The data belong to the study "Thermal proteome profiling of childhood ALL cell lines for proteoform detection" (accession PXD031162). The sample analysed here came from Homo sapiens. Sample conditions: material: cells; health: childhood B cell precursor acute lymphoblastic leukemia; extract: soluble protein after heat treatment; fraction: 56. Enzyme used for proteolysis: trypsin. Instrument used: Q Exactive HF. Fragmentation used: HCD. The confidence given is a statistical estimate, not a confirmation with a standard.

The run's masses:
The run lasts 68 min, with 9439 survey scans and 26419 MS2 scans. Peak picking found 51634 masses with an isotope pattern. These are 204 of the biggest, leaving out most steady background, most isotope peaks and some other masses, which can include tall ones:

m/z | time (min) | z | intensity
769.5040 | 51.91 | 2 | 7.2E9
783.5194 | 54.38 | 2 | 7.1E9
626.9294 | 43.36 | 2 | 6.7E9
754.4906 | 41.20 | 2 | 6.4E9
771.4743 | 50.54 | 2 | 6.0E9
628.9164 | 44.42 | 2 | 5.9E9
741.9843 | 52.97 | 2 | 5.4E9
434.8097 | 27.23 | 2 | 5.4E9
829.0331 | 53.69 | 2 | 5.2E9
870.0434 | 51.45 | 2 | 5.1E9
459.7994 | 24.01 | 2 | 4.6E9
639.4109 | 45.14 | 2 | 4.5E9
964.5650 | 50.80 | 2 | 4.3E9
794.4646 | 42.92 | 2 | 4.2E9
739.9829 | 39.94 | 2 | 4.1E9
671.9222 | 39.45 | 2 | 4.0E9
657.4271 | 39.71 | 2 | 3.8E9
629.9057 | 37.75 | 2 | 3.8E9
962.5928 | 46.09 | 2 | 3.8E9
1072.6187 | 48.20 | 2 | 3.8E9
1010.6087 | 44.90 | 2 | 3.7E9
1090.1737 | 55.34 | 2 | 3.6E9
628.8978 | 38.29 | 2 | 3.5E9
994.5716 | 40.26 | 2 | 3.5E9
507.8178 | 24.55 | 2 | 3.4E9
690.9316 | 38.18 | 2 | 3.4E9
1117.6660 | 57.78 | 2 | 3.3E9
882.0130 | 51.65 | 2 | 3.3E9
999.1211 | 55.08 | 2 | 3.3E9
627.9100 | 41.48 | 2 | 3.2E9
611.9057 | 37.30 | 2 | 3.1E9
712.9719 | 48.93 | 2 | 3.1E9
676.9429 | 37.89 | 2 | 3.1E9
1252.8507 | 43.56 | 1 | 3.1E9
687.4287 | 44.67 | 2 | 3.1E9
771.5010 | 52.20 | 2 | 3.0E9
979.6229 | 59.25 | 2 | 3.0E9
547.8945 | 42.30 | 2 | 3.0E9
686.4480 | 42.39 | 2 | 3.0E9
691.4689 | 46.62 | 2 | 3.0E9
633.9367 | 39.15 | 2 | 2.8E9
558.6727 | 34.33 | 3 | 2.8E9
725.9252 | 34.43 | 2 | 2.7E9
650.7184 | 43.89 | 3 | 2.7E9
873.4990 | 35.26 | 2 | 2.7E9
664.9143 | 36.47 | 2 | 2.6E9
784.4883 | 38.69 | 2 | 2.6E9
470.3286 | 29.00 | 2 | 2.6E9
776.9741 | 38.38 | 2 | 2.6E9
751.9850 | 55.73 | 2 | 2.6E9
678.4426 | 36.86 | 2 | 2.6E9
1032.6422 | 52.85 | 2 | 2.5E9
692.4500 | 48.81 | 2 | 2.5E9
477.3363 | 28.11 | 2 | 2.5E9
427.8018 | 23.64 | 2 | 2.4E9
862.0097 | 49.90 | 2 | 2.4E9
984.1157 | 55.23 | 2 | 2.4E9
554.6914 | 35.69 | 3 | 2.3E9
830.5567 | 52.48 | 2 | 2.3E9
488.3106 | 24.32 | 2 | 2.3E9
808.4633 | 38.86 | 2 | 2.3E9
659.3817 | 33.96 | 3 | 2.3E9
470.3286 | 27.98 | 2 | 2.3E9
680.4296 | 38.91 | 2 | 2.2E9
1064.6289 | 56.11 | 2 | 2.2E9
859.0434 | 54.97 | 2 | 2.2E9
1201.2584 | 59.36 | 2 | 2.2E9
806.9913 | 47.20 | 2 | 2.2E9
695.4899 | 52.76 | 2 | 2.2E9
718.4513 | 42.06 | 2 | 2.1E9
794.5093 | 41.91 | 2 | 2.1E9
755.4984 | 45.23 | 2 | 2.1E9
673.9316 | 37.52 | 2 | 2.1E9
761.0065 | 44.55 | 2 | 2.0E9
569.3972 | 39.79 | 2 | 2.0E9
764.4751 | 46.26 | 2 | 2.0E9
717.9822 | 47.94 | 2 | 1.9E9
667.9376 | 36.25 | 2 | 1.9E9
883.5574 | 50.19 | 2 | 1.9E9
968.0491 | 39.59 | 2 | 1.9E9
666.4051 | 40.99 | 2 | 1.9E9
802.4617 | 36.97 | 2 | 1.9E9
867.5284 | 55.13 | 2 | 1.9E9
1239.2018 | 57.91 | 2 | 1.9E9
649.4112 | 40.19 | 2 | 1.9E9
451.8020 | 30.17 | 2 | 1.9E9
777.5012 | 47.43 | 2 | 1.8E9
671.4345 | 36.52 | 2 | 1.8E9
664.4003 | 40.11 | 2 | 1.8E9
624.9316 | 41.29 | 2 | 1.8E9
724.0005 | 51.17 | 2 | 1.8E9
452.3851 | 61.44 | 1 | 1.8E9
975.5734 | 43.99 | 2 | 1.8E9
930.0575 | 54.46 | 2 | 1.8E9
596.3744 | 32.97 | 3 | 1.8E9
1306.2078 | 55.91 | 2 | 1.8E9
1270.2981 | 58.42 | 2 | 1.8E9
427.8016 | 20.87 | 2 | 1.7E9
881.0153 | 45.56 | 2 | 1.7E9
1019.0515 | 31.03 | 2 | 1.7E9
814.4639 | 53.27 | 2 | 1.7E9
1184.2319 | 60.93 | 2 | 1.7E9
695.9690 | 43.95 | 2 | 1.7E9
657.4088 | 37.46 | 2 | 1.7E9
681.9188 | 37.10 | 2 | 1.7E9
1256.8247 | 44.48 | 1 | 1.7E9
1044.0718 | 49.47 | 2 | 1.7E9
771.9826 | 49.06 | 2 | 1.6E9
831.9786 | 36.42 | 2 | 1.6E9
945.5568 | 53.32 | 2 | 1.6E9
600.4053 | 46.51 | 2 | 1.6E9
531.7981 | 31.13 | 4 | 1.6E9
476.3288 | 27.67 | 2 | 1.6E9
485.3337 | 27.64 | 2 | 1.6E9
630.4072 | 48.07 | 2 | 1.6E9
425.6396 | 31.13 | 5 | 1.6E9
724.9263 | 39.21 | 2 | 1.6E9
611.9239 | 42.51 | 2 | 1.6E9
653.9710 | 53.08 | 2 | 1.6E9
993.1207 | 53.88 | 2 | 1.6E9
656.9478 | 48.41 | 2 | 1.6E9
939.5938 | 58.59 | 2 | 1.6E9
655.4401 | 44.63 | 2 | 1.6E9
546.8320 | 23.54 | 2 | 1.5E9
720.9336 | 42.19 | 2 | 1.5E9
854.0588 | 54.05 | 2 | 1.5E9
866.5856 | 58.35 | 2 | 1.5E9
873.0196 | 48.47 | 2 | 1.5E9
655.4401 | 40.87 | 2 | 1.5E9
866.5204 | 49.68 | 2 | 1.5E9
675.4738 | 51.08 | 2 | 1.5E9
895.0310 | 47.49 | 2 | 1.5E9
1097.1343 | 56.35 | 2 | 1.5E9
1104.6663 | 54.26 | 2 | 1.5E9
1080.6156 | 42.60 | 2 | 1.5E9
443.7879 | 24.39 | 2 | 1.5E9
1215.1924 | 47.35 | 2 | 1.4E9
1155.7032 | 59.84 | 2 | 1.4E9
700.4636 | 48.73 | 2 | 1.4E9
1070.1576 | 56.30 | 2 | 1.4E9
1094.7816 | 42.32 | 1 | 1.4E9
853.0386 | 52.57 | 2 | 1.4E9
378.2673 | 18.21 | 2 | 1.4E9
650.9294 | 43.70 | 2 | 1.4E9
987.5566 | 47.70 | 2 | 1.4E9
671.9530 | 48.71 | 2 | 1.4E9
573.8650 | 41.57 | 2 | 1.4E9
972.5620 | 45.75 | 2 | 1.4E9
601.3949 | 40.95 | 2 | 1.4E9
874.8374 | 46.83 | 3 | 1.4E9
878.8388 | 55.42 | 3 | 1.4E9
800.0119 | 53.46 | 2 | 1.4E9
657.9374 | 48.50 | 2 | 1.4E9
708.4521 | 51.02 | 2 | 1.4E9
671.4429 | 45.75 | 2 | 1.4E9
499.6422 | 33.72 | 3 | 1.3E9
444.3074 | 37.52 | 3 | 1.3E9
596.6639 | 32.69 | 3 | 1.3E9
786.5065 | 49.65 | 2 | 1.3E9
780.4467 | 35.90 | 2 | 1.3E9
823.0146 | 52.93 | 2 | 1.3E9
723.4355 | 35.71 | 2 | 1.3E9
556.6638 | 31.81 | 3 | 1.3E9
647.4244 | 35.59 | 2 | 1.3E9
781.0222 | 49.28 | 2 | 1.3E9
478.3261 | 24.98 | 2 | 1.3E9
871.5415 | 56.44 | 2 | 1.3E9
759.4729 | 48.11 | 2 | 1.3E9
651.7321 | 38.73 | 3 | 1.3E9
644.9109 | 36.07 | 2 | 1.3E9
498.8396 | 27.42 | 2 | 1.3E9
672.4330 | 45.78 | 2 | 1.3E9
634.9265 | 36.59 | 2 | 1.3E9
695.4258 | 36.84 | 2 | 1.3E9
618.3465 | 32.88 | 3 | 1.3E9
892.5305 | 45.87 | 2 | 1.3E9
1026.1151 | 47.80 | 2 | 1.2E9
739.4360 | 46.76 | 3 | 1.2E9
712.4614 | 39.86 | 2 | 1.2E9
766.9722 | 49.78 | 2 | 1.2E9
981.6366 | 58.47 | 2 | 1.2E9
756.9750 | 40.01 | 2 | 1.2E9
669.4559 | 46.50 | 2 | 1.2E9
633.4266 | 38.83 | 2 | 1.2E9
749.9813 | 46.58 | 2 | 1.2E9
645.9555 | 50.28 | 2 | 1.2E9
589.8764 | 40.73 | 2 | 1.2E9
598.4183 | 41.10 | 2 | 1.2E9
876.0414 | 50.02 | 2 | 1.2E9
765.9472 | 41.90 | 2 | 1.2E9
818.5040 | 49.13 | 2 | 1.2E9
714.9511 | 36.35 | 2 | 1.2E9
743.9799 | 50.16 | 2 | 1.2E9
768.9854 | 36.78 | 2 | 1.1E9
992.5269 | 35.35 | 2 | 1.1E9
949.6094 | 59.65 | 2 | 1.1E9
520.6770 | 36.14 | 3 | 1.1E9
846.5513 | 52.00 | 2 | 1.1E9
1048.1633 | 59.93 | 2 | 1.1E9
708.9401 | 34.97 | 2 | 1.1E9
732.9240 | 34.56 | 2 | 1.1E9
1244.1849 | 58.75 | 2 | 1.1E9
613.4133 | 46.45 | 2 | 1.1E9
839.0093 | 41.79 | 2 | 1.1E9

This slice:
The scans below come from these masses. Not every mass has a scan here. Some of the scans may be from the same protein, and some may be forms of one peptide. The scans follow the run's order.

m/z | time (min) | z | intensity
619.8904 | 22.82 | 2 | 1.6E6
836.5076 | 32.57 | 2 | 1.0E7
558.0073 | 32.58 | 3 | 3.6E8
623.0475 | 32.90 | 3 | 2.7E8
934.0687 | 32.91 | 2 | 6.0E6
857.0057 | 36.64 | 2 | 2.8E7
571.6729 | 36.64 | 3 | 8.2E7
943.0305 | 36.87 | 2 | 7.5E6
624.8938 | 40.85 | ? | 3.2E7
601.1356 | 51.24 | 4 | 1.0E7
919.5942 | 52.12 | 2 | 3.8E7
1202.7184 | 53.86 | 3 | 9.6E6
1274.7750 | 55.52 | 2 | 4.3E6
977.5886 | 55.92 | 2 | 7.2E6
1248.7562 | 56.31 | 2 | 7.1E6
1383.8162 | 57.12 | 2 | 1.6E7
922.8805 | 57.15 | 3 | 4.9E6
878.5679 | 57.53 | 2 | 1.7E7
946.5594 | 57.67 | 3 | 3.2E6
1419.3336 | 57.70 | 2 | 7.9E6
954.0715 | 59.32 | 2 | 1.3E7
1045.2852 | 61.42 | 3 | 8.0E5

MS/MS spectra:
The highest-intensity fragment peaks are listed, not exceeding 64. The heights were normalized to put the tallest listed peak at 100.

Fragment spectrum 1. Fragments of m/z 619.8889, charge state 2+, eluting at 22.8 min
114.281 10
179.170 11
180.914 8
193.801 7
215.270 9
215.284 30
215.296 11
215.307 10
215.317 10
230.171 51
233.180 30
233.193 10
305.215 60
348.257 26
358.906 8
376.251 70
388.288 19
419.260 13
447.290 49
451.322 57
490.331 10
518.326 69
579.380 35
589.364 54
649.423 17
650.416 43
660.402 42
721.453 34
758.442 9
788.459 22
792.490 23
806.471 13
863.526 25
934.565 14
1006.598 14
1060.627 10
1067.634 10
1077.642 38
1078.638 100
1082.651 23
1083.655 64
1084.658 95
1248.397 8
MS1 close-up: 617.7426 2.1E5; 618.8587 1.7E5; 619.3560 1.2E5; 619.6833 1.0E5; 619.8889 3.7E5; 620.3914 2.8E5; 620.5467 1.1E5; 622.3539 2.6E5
Shortlist:
* [TMTpro]-AAAAAQK[TMTpro] (almost certain)
Protein: Isoform 2 of Muscleblind-like protein 1 (MBNL1, Q9NR56-2) (or a close relative)
Identified fragments:
y(1)	451.32
y(2)	579.38
y(3)	650.42
y(4)	721.45
y(5)	792.49
y(6)	863.53
b(1)	376.25
b(2)	447.29
b(3)	518.33
b(4)	589.36
b(5)	660.40
b(6)	788.46
a(1)	348.26
a(3)	490.33
whole tag	305.22

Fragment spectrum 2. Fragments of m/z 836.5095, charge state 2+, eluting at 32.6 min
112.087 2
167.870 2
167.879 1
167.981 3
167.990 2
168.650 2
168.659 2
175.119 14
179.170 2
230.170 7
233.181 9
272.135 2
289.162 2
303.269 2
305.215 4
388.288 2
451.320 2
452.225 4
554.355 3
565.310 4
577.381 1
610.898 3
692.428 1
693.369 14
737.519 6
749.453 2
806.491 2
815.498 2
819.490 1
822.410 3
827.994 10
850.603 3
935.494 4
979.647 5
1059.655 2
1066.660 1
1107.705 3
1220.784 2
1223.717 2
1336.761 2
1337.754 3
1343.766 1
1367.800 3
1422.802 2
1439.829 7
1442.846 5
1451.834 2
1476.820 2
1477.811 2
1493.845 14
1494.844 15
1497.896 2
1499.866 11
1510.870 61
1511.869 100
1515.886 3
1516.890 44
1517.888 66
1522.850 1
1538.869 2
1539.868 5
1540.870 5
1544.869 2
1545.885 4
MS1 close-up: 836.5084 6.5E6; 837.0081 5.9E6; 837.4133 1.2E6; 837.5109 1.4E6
Shortlist:
* [TMTpro]-K[TMTpro]LEQLYNR (almost certain)
Protein: DCN1-like protein 1 (DCUN1D1, Q96GG9)
Identified fragments:
y(1)	175.12
y(2)	289.16
y(3)	452.23
y(4)	565.31
y(5)	693.37
y(6)	822.41
y(7)	935.49
b(1)	737.52
b(2)	850.60
b(3)	979.65
b(4)	1107.71
b(4)++	554.36
b(5)	1220.78
b(5)++	610.90
b(6)++	692.43
b(7)	1497.90
b(7)++	749.45
y(2)-NH3	272.14
parent-NH3++	827.99
imm R-NH3	112.09
whole tag	305.22

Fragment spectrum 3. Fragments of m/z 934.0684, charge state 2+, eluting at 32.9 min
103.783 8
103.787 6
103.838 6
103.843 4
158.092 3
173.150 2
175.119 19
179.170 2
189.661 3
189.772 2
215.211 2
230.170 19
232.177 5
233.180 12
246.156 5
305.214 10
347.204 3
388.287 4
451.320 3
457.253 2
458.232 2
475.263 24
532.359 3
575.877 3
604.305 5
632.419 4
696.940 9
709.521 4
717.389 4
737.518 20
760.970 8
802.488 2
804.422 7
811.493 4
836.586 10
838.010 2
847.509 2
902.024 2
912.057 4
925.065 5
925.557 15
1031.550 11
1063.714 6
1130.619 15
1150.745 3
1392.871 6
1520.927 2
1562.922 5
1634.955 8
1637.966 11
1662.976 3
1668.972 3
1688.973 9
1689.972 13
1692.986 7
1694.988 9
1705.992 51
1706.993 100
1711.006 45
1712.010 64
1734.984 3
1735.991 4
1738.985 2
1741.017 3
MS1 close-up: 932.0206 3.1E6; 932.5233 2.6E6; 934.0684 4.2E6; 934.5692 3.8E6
Shortlist:
* [TMTpro]-K[TMTpro]VVQSLEQTAR (almost certain)
Protein: Translin (TSN, Q15631)
Identified fragments:
y(1)	175.12
y(2)	246.16
y(3)	347.20
y(4)	475.26
y(5)	604.31
y(6)	717.39
y(7)	804.42
y(9)	1031.55
y(10)	1130.62
b(1)	737.52
b(2)	836.59
b(4)	1063.71
b(5)	1150.75
b(5)++	575.88
b(6)++	632.42
b(7)	1392.87
b(7)++	696.94
b(8)	1520.93
b(8)++	760.97
b(9)++	811.49
y(1)-NH3	158.09
y(4)-H2O	457.25
y(4)-NH3	458.23
b(9)-H2O++	802.49
b(10)-H2O++	838.01
a(1)	709.52
parent-H2O++	925.07
parent-NH3++	925.56
whole tag	305.21

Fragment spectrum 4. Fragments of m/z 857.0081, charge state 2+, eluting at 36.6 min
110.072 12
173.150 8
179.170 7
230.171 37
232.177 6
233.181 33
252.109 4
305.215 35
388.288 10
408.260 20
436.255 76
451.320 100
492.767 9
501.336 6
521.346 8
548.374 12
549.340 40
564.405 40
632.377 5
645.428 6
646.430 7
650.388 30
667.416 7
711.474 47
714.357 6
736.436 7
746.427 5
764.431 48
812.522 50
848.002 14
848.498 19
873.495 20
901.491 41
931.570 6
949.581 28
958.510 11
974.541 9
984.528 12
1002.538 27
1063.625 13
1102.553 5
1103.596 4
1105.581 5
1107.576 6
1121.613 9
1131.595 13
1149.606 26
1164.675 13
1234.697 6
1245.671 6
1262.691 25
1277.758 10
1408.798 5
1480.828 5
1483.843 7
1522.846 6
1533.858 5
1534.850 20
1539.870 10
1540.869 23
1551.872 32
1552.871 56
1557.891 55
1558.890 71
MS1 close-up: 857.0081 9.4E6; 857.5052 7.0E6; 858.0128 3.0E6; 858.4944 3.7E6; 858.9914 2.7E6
Shortlist:
* [TMTpro]-MLTNHTFIK[TMTpro] (almost certain)
Protein: Dual specificity mitogen-activated protein kinase kinase 2 (MAP2K2, P36507)
Identified fragments:
y(1)	451.32
y(2)	564.41
y(3)	711.47
y(4)	812.52
y(5)	949.58
y(6)	1063.63
y(7)	1164.68
y(8)	1277.76
b(1)	436.26
b(2)	549.34
b(3)	650.39
b(4)	764.43
b(5)	901.49
b(6)	1002.54
b(7)	1149.61
b(8)	1262.69
y(5)-H2O	931.57
b(3)-H2O	632.38
b(4)-H2O	746.43
b(6)-H2O	984.53
b(6)-H2O++	492.77
b(7)-H2O	1131.60
b(8)-NH3	1245.67
a(1)	408.26
a(2)	521.35
a(4)	736.44
a(5)	873.50
a(6)	974.54
a(7)	1121.61
a(8)	1234.70
parent-H2O++	848.00
parent-NH3++	848.50
internal NH	252.11
imm H	110.07
whole tag	305.22

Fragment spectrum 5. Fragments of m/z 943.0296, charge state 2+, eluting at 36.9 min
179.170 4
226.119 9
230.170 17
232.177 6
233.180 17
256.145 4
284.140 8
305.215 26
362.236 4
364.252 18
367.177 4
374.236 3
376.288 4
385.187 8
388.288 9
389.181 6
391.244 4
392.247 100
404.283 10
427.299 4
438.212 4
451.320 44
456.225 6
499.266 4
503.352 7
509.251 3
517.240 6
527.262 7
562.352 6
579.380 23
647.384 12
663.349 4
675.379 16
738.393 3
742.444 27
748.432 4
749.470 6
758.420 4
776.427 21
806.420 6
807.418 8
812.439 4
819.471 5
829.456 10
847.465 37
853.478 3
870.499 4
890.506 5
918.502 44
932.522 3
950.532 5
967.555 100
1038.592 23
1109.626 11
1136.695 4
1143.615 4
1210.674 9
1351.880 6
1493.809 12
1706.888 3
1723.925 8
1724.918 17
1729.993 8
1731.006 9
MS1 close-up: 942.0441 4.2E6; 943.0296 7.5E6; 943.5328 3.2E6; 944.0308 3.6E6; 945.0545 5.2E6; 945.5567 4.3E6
Shortlist:
* [TMTpro]-SPWTAAPQYQK[TMTpro] (almost certain)
Protein: N-acetylglucosamine-6-sulfatase (GNS, P15586)
Identified fragments:
y(1)	451.32
y(2)	579.38
y(3)	742.44
y(4)	870.50
y(5)	967.56
y(6)	1038.59
y(7)	1109.63
y(8)	1210.67
y(10)	1493.81
b(1)	392.25
b(3)	675.38
b(4)	776.43
b(5)	847.47
b(6)	918.50
b(8)	1143.62
y(2)-NH3	562.35
y(4)-NH3	853.48
y(5)-NH3	950.53
b(4)-H2O	758.42
b(5)-H2O	829.46
a(1)	364.25
a(3)	647.38
a(4)	748.43
a(5)	819.47
a(6)	890.51
internal PQ	226.12
internal PW-CO	256.15
internal PW	284.14
internal PWT-H2O	367.18
internal PWT	385.19
internal PQY	389.18
internal PWTA	456.23
internal PQYQ	517.24
internal PWTAA	527.26
whole tag	305.22

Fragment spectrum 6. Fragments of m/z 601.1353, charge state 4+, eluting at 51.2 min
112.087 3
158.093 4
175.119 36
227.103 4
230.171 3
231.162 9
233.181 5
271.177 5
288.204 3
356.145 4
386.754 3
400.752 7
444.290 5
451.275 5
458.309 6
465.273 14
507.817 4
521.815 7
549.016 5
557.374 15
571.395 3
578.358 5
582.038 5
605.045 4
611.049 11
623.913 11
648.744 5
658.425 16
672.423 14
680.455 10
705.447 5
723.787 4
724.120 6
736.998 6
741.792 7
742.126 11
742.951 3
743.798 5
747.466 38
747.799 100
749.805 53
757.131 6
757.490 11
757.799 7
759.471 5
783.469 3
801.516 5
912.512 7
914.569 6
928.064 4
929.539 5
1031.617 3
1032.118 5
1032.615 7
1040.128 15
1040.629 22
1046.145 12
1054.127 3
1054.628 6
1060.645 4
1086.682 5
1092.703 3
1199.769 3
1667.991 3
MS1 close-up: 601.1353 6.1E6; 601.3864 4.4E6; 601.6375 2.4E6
Shortlist:
* [TMTpro]-RIPEEILGK[TMTpro]VSIAVLR (almost certain)
Protein: Dual specificity mitogen-activated protein kinase kinase 2 (MAP2K2, P36507)
Identified fragments:
y(1)	175.12
y(2)	288.20
y(4)	458.31
y(5)	571.40
y(6)	658.43
y(7)	757.49
y(9)++	623.91
y(10)++	680.46
y(11)++	737.00
y(12)++	801.52
y(14)++	914.57
b(1)++	231.16
b(4)++	400.75
b(5)	929.54
b(5)++	465.27
b(6)++	521.82
b(7)++	578.36
b(9)+++	549.02
b(10)+++	582.04
b(11)+++	611.05
b(12)+++	648.74
b(13)+++	672.42
b(14)+++	705.45
y(1)-NH3	158.09
y(2)-NH3	271.18
b(2)-NH3	557.37
b(4)-NH3	783.47
b(5)-NH3	912.51
internal PEE	356.15
imm R-NH3	112.09

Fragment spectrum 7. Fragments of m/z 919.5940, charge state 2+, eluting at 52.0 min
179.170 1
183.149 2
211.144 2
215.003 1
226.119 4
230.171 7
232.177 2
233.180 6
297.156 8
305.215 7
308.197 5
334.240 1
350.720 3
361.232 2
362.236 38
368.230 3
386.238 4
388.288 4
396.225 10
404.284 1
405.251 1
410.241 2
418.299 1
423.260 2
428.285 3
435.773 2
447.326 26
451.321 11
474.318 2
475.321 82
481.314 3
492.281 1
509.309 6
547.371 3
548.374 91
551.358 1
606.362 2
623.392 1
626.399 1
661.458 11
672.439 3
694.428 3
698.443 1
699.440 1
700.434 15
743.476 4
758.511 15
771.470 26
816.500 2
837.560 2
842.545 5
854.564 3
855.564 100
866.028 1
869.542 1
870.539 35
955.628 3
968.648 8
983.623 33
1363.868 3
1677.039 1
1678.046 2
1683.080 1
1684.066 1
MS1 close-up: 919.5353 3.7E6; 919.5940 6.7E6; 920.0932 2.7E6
Shortlist:
* [TMTpro]-GIPQAVLPPLPK[TMTpro] (almost certain)
Protein: Isoform 2 of Muscleblind-like protein 1 (MBNL1, Q9NR56-2) (or a close relative)
Identified fragments:
y(1)	451.32
y(2)	548.37
y(3)	661.46
y(4)	758.51
y(5)	855.56
y(6)	968.65
y(10)	1363.87
b(1)	362.24
b(2)	475.32
b(4)	700.43
b(5)	771.47
b(6)	870.54
b(7)	983.62
a(1)	334.24
a(2)	447.33
a(4)	672.44
a(5)	743.48
a(6)	842.55
a(7)	955.63
internal IP-CO	183.15
internal IP	211.14
internal PQ	226.12
internal PQA	297.16
internal LPP	308.20
internal PQAV	396.23
internal PPLP	405.25
internal IPQA	410.24
internal PQAVL	509.31
internal PQAVLP	606.36
whole tag	305.22

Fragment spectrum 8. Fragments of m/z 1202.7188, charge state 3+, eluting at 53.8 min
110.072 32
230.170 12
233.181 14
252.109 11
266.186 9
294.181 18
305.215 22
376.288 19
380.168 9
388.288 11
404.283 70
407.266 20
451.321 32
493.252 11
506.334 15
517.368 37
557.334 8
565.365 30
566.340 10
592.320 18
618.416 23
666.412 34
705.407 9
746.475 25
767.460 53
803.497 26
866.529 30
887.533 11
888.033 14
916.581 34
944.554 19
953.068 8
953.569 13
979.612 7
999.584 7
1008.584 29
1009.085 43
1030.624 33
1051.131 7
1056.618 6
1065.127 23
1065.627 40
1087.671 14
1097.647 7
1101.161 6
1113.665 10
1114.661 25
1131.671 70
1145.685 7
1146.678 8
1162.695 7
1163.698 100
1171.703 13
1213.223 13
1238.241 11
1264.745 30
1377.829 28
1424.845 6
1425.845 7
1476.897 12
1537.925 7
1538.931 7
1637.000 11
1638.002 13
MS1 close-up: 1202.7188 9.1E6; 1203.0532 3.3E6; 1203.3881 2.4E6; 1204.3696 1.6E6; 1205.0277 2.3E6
Shortlist:
* [TMTpro]-VLTQGINTPPVLVHNQLVLTPSIVTTNK[TMTpro] selected as M+1 (almost certain)
Protein: Msx2-interacting protein (SPEN, Q96T58)
Identified fragments:
y(1)	451.32
y(2)	565.37
y(3)	666.41
y(4)	767.46
y(5)	866.53
y(6)	979.61
y(8)	1163.70
y(9)	1264.75
y(10)	1377.83
y(11)	1476.90
b(1)	404.28
b(2)	517.37
b(3)	618.42
b(4)	746.48
b(5)	803.50
b(6)	916.58
b(7)	1030.62
b(8)	1131.67
b(11)	1424.85
b(12)	1537.93
b(13)	1637.00
b(14)++	887.53
b(15)++	944.55
b(16)++	1008.58
b(17)++	1065.13
b(18)++	1114.66
y(8)-H2O	1145.69
y(8)-NH3	1146.68
b(8)-H2O	1113.67
b(16)-H2O++	999.58
b(17)-NH3++	1056.62
b(19)-NH3++	1162.70
b(20)-NH3++	1213.22
a(1)	376.29
internal HN	252.11
internal PPV	294.18
internal HNQ	380.17
internal PPVL	407.27
internal HNQL	493.25
internal PPVLV	506.33
imm H	110.07
whole tag	305.22
b(14)++ isotope	888.03
b(16)++ isotope	1009.09
b(17)++ isotope	1065.63
b(11) isotope	1425.85
b(12) isotope	1538.93
b(13) isotope	1638.00

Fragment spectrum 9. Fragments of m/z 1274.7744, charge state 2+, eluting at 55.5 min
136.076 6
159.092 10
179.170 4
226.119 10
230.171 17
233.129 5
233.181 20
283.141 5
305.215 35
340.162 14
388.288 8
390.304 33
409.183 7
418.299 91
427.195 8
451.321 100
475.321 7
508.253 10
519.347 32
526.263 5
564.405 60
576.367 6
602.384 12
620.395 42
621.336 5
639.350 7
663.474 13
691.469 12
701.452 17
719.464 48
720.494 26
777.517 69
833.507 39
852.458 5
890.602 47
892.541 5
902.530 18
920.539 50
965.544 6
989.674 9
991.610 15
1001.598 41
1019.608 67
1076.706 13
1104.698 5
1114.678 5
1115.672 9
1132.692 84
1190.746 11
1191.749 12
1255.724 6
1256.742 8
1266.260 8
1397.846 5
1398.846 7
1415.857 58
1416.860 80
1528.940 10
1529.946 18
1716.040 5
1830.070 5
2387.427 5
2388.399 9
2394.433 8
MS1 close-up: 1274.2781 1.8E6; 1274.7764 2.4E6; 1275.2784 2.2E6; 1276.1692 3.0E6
Shortlist:
* [TMTpro]-ITTVNSVLPQNSVLGGVLK[TMTpro] selected as M+1 (highly likely)
Protein: E3 ubiquitin-protein ligase RNF169 (RNF169, Q8NCN4)
Identified fragments:
y(1)	451.32
y(2)	564.41
y(3)	663.47
y(4)	720.49
y(5)	777.52
y(6)	890.60
y(7)	989.67
y(8)	1076.71
y(9)	1190.75
y(11)	1415.86
y(12)	1528.94
b(1)	418.30
b(2)	519.35
b(3)	620.40
b(4)	719.46
b(5)	833.51
b(6)	920.54
b(7)	1019.61
b(8)	1132.69
y(11)-H2O	1397.85
b(3)-H2O	602.38
b(4)-H2O	701.45
b(6)-H2O	902.53
b(7)-H2O	1001.60
b(8)-H2O	1114.68
b(8)-NH3	1115.67
a(1)	390.30
a(4)	691.47
a(6)	892.54
a(7)	991.61
a(8)	1104.70
internal PQ	226.12
internal PQN	340.16
internal PQNS	427.20
internal PQNSV	526.26
internal PQNSVL	639.35
whole tag	305.22
y(9) isotope	1191.75
y(11)-H2O isotope	1398.85
y(11) isotope	1416.86
y(12) isotope	1529.95

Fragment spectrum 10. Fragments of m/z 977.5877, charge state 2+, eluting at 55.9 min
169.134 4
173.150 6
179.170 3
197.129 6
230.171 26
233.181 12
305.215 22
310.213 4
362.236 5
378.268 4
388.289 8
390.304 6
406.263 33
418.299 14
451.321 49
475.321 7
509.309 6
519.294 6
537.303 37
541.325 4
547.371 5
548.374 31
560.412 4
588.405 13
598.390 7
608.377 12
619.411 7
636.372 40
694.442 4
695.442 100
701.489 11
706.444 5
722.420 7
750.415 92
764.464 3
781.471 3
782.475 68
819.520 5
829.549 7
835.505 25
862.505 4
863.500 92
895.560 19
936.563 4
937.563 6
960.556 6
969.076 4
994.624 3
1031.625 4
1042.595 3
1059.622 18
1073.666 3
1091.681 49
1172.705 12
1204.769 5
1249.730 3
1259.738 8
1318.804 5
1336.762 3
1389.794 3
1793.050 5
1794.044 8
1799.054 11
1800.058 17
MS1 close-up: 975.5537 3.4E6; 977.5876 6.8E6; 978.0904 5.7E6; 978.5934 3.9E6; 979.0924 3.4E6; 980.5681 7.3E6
Shortlist:
* [TMTpro]-TMVNLPVISPFK[TMTpro] (almost certain)
Protein: Inositol-trisphosphate 3-kinase A (ITPKA, P23677)
Identified fragments:
y(1)	451.32
y(2)	598.39
y(3)	695.44
y(4)	782.48
y(5)	895.56
y(6)	994.62
y(7)	1091.68
y(8)	1204.77
y(9)	1318.80
b(1)	406.26
b(2)	537.30
b(3)	636.37
b(4)	750.42
b(5)	863.50
b(6)	960.56
b(7)	1059.62
b(8)	1172.71
b(9)	1259.74
y(4)-H2O	764.46
y(7)-H2O	1073.67
b(2)-H2O	519.29
b(7)-NH3	1042.60
a(1)	378.27
a(2)	509.31
a(3)	608.38
a(4)	722.42
a(5)	835.51
a(7)	1031.63
parent-NH3++	969.08
internal PV-CO	169.13
internal PV	197.13
internal LPV	310.21
whole tag	305.22
Likely interfering peptide: [TMTpro]-IGLIQFC[Carbamidomethyl]LSAPK[TMTpro] (2+), giving b(2) 475.32, y(2) 548.37, b(3) 588.41, y(3) 619.41, b(4) 701.49, y(4) 706.44, b(5) 829.55, b(8) 1249.73, b(9) 1336.76

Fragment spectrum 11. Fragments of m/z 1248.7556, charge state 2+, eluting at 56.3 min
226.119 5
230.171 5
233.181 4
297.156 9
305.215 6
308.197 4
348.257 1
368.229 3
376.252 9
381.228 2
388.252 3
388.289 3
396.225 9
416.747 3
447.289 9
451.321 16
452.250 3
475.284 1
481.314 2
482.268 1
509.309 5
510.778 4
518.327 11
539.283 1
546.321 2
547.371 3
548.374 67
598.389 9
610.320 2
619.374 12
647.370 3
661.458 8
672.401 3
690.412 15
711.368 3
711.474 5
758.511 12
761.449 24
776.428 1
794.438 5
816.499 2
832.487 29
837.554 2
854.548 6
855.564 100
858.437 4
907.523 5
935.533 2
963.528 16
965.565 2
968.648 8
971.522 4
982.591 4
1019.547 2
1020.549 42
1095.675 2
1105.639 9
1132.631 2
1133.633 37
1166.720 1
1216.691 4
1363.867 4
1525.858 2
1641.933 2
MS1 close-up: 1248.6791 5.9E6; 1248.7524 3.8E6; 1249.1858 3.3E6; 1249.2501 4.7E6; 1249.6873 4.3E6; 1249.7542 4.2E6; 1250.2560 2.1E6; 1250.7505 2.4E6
Relative to scan 7, the neutral mass is about 658.32 Da heavier. Recurring here: that scan's y(1), y(2), y(3), y(4), y(5), y(6) and y(10). Moved by the same mass: that scan's b(1) to 1020.55 (b(9) here), b(2) to 1133.63 (b(10) here), b(7) to 1641.93 (b(15) here).
Shortlist:
* [TMTpro]-AAATAAAMGIPQAVLPPLPK[TMTpro] (almost certain)
Protein: Isoform 2 of Muscleblind-like protein 1 (MBNL1, Q9NR56-2) (or a close relative)
Identified fragments:
y(1)	451.32
y(2)	548.37
y(3)	661.46
y(4)	758.51
y(5)	855.56
y(6)	968.65
y(10)	1363.87
b(1)	376.25
b(2)	447.29
b(3)	518.33
b(4)	619.37
b(5)	690.41
b(6)	761.45
b(7)	832.49
b(8)	963.53
b(9)	1020.55
b(10)	1133.63
b(15)	1641.93
b(5)-H2O	672.40
a(1)	348.26
a(8)	935.53
a(10)	1105.64
internal PQ	226.12
internal PQA	297.16
internal LPP	308.20
internal GIPQ	396.23
internal PQAVL	509.31
whole tag	305.22

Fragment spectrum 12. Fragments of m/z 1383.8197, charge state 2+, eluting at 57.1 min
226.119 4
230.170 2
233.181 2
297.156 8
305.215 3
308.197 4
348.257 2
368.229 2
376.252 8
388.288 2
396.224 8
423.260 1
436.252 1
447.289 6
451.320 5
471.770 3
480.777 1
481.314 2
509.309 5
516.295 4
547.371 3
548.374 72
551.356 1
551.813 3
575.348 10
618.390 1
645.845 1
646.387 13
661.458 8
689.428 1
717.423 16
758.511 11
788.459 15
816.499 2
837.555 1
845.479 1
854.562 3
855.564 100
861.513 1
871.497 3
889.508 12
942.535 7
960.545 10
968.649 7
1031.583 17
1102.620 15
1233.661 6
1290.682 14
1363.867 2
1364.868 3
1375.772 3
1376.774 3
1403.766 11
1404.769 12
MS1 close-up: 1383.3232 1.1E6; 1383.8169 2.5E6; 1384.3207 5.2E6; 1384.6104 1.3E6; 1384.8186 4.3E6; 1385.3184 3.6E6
Relative to scan 11, the neutral mass is about 270.13 Da heavier. Shared peaks include that scan's b(2), y(1), y(2), y(3), y(4), y(5), y(6) and y(10). Shifted by that mass: that scan's b(3) to 788.46 (b(6) here), b(4) to 889.51 (b(7) here), b(5) to 960.55 (b(8) here), b(6) to 1031.58 (b(9) here), b(7) to 1102.62 (b(10) here).
Shortlist:
* [TMTpro]-AAQAAATAAAMGIPQAVLPPLPK[TMTpro] (almost certain)
Protein: Isoform 2 of Muscleblind-like protein 1 (MBNL1, Q9NR56-2) (or a close relative)
Identified fragments:
y(1)	451.32
y(2)	548.37
y(3)	661.46
y(4)	758.51
y(5)	855.56
y(6)	968.65
y(10)	1363.87
b(1)	376.25
b(2)	447.29
b(3)	575.35
b(4)	646.39
b(5)	717.42
b(6)	788.46
b(7)	889.51
b(8)	960.55
b(9)	1031.58
b(10)	1102.62
b(11)	1233.66
b(12)	1290.68
b(13)	1403.77
b(7)-H2O	871.50
b(8)-H2O	942.54
a(1)	348.26
a(4)	618.39
a(5)	689.43
a(7)	861.51
a(13)	1375.77
internal PQ	226.12
internal PQA	297.16
internal LPP	308.20
internal GIPQ	396.22
internal PQAVL	509.31
whole tag	305.22
y(10) isotope	1364.87
a(13) isotope	1376.77
b(13) isotope	1404.77

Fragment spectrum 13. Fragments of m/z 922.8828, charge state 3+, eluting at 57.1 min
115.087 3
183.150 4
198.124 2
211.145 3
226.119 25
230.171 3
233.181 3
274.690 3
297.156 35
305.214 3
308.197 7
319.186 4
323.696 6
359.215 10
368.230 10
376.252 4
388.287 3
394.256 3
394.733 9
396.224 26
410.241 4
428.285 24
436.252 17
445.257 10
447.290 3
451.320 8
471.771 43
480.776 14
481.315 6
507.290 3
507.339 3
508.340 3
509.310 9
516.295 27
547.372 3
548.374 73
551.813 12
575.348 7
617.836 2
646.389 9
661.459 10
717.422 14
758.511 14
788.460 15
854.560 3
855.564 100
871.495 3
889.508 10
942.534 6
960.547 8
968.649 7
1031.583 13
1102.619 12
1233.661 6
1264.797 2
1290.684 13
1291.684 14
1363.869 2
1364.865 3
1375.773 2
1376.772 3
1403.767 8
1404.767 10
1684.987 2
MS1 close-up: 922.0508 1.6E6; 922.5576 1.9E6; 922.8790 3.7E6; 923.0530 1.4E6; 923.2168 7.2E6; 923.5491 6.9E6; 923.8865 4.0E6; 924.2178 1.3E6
Same neutral mass as scan 12, in a different charge state and at about the same time. Recurring here: scan 12's b(13), y(1), y(2), y(3), y(4), y(5), y(6) and y(10).
Shortlist:
* [TMTpro]-AAQAAATAAAMGIPQAVLPPLPK[TMTpro] (almost certain)
Protein: Isoform 2 of Muscleblind-like protein 1 (MBNL1, Q9NR56-2) (or a close relative)
Identified fragments:
y(1)	451.32
y(2)	548.37
y(2)++	274.69
y(3)	661.46
y(4)	758.51
y(5)	855.56
y(5)++	428.29
y(6)	968.65
y(10)	1363.87
b(1)	376.25
b(2)	447.29
b(3)	575.35
b(4)	646.39
b(5)	717.42
b(6)	788.46
b(7)	889.51
b(8)	960.55
b(9)	1031.58
b(10)	1102.62
b(11)	1233.66
b(12)	1290.68
b(13)	1403.77
b(7)-H2O	871.50
b(8)-H2O	942.53
a(13)	1375.77
internal IP-CO	183.15
internal PQ-CO	198.12
internal IP	211.15
internal PQ	226.12
internal PQA	297.16
internal LPP	308.20
internal GIPQ	396.22
internal IPQA	410.24
internal PQAVL	509.31
whole tag	305.21
b(12) isotope	1291.68
y(10) isotope	1364.87
a(13) isotope	1376.77
b(13) isotope	1404.77

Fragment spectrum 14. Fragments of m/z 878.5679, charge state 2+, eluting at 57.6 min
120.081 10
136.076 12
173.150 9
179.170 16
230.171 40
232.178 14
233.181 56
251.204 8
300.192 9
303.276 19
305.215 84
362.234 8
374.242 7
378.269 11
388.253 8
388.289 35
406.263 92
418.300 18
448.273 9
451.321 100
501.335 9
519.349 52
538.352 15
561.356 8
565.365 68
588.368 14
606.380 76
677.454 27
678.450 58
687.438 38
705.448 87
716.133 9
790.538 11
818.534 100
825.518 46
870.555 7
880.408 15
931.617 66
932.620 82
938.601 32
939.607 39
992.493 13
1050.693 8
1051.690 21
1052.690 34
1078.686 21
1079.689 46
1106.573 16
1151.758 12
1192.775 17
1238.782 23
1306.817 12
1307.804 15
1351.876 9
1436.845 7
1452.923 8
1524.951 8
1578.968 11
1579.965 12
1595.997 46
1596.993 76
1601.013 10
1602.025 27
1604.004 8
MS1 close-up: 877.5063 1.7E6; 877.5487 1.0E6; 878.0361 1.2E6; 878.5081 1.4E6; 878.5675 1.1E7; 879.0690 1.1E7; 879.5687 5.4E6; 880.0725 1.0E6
Shortlist:
* [TMTpro]-TISVILFLNK[TMTpro] (almost certain)
Protein: Guanine nucleotide-binding protein G(s) subunit alpha isoforms short (GNAS, P63092)
Identified fragments:
y(1)	451.32
y(2)	565.37
y(3)	678.45
y(4)	825.52
y(5)	938.60
y(6)	1051.69
b(1)	406.26
b(2)	519.35
b(3)	606.38
b(4)	705.45
b(5)	818.53
b(6)	931.62
b(7)	1078.69
b(2)-H2O	501.34
b(3)-H2O	588.37
b(4)-H2O	687.44
a(1)	378.27
a(4)	677.45
a(5)	790.54
a(7)	1050.69
internal ISV	300.19
internal ILF	374.24
imm F	120.08
whole tag	305.22

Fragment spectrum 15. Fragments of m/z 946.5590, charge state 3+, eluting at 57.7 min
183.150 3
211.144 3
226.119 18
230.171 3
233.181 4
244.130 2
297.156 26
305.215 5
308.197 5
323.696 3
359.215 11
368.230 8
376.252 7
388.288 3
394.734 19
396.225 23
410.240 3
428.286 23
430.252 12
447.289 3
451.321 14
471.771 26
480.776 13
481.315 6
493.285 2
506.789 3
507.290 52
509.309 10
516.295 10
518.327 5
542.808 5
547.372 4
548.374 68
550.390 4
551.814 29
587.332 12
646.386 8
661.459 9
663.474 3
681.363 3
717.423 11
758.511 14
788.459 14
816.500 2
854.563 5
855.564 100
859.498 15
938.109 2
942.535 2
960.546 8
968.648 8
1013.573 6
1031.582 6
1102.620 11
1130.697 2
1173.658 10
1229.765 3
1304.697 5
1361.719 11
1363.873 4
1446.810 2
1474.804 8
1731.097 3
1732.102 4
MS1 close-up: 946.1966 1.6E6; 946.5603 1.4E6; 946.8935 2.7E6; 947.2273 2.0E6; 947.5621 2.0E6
Compared with scan 13, the neutral mass is about 71.03 Da heavier. Recurring here: scan 13's y(1), y(2), y(3), y(4), y(5), y(5)++, y(6) and y(10). Shifted by that mass: that scan's b(3) to 646.39 (b(4) here), b(4) to 717.42 (b(5) here), b(5) to 788.46 (b(6) here), b(6) to 859.50 (b(7) here), b(7) to 960.55 (b(8) here).
Shortlist:
* [TMTpro]-AAAQAAATAAAMGIPQAVLPPLPK[TMTpro] (almost certain)
Protein: Isoform 2 of Muscleblind-like protein 1 (MBNL1, Q9NR56-2) (or a close relative)
Identified fragments:
y(1)	451.32
y(2)	548.37
y(3)	661.46
y(4)	758.51
y(5)	855.56
y(5)++	428.29
y(6)	968.65
y(10)	1363.87
b(1)	376.25
b(2)	447.29
b(3)	518.33
b(4)	646.39
b(5)	717.42
b(6)	788.46
b(7)	859.50
b(8)	960.55
b(9)	1031.58
b(10)	1102.62
b(11)	1173.66
b(12)	1304.70
b(13)	1361.72
b(14)	1474.80
b(8)-H2O	942.54
b(9)-H2O	1013.57
a(14)	1446.81
internal IP-CO	183.15
internal IP	211.14
internal PQ	226.12
internal AAT	244.13
internal PQA	297.16
internal LPP	308.20
internal GIPQ	396.23
internal IPQA	410.24
internal PQAVL	509.31
whole tag	305.22

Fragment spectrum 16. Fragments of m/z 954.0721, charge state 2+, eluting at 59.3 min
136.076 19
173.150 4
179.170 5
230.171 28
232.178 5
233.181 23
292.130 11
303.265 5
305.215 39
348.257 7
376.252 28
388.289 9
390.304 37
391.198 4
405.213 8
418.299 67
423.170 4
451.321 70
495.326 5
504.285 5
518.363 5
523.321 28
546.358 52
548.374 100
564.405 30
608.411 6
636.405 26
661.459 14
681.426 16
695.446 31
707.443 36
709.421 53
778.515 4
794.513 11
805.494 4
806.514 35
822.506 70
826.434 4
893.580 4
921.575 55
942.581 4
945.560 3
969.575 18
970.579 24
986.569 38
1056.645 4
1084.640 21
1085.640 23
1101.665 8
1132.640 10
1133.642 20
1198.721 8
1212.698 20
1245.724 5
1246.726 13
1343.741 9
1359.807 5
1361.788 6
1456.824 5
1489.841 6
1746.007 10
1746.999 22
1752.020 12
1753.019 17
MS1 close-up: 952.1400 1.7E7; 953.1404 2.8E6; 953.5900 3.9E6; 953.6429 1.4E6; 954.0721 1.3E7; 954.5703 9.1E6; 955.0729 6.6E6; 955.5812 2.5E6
Shortlist:
* [TMTpro]-IQYLVYQMLK[TMTpro] (almost certain)
Protein: Mitogen-activated protein kinase 13 (MAPK13, O15264)
Identified fragments:
y(1)	451.32
y(2)	564.41
y(3)	695.45
y(5)	986.57
y(6)	1085.64
y(7)	1198.72
y(8)	1361.79
y(9)	1489.84
b(1)	418.30
b(2)	546.36
b(3)	709.42
b(4)	822.51
b(5)	921.58
b(6)	1084.64
b(7)	1212.70
b(8)	1343.74
b(9)	1456.82
y(4)-H2O	805.49
a(1)	390.30
a(2)	518.36
a(3)	681.43
a(4)	794.51
a(5)	893.58
a(6)	1056.65
parent-NH3++	945.56
internal QY	292.13
internal VYQ	391.20
internal QYL	405.21
internal YQM	423.17
internal QYLV	504.29
imm Y	136.08
whole tag	305.22

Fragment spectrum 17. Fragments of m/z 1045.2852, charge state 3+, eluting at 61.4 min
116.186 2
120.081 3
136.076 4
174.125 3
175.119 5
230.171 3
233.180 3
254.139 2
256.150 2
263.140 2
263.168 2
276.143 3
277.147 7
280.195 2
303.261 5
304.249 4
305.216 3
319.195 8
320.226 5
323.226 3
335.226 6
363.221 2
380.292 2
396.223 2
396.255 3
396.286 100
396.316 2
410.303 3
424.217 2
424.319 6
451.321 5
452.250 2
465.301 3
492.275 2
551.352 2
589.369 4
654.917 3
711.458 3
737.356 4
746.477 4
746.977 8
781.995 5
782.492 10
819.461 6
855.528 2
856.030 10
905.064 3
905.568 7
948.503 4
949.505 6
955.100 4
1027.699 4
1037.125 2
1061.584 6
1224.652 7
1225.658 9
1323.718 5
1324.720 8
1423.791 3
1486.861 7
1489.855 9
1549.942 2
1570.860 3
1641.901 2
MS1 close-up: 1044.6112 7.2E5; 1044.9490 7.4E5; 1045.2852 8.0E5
Shortlist:
* [TMTpro]-FVLQRLVFLAAFVVYLETETLVTR selected as M+2 (highly likely)
Protein: Translin (TSN, Q15631)
Identified fragments:
y(1)	175.12
y(5)	589.37
y(7)	819.46
y(8)	948.50
y(9)	1061.58
y(10)	1224.65
y(11)	1323.72
b(2)	551.35
b(10)++	746.48
b(11)++	782.00
b(12)++	855.53
b(13)++	905.06
imm F	120.08
imm Y	136.08
whole tag	305.22
b(10)++ isotope	746.98
b(11)++ isotope	782.49
b(12)++ isotope	856.03
b(13)++ isotope	905.57
y(8) isotope	949.51
y(10) isotope	1225.66
y(11) isotope	1324.72

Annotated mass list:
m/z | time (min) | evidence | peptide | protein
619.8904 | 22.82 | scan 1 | [TMTpro]-AAAAAQK[TMTpro] | MBNL1 (or a close relative)
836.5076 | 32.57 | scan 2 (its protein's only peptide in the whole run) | [TMTpro]-K[TMTpro]LEQLYNR | DCUN1D1 (rests on one peptide)
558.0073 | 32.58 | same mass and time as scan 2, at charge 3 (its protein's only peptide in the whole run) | [TMTpro]-K[TMTpro]LEQLYNR | DCUN1D1 (rests on one peptide)
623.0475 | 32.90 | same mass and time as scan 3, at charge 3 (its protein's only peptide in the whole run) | [TMTpro]-K[TMTpro]VVQSLEQTAR | TSN (rests on one peptide)
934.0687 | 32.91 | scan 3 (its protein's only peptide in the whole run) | [TMTpro]-K[TMTpro]VVQSLEQTAR | TSN (rests on one peptide)
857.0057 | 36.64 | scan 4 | [TMTpro]-MLTNHTFIK[TMTpro] | MAP2K2
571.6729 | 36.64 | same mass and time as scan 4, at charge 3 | [TMTpro]-MLTNHTFIK[TMTpro] | MAP2K2
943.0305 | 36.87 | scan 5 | [TMTpro]-SPWTAAPQYQK[TMTpro] | GNS
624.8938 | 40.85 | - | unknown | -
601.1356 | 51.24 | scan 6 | [TMTpro]-RIPEEILGK[TMTpro]VSIAVLR | MAP2K2
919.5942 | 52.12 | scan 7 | [TMTpro]-GIPQAVLPPLPK[TMTpro] | MBNL1 (or a close relative)
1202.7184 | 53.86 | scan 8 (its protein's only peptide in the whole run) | [TMTpro]-VLTQGINTPPVLVHNQLVLTPSIVTTNK[TMTpro] selected as M+1 | SPEN (rests on one peptide)
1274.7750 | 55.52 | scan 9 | [TMTpro]-ITTVNSVLPQNSVLGGVLK[TMTpro] selected as M+1 | RNF169
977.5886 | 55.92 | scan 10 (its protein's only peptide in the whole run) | [TMTpro]-TMVNLPVISPFK[TMTpro] | ITPKA (rests on one peptide)
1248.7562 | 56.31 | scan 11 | [TMTpro]-AAATAAAMGIPQAVLPPLPK[TMTpro] | MBNL1 (or a close relative)
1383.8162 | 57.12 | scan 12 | [TMTpro]-AAQAAATAAAMGIPQAVLPPLPK[TMTpro] | MBNL1 (or a close relative)
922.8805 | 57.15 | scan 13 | [TMTpro]-AAQAAATAAAMGIPQAVLPPLPK[TMTpro] | MBNL1 (or a close relative)
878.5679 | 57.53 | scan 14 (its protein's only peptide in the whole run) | [TMTpro]-TISVILFLNK[TMTpro] | GNAS (rests on one peptide)
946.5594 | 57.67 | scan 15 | [TMTpro]-AAAQAAATAAAMGIPQAVLPPLPK[TMTpro] | MBNL1 (or a close relative)
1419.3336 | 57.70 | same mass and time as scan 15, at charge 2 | [TMTpro]-AAAQAAATAAAMGIPQAVLPPLPK[TMTpro] | MBNL1 (or a close relative)
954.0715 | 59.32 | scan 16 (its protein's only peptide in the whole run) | [TMTpro]-IQYLVYQMLK[TMTpro] | MAPK13 (rests on one peptide)
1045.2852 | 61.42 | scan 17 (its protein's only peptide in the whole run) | [TMTpro]-FVLQRLVFLAAFVVYLETETLVTR selected as M+2 | TSN (rests on one peptide)

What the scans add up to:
- Scans 1, 7, 11, 12, 13 and 15: 5 peptides of Isoform 2 of Muscleblind-like protein 1 (MBNL1, Q9NR56-2). These scans cover residues 169-175 and 258-281 of its 370 residues. Each could also come from a close relative.
- Scans 3 and 17: 2 peptides of Translin (TSN, Q15631). These scans cover residues 26-36 and 93-116 of its 228 residues.
- Scans 4 and 6: 2 peptides of Dual specificity mitogen-activated protein kinase kinase 2 (MAP2K2, P36507). These scans cover residues 164-179 and 362-370 of its 400 residues.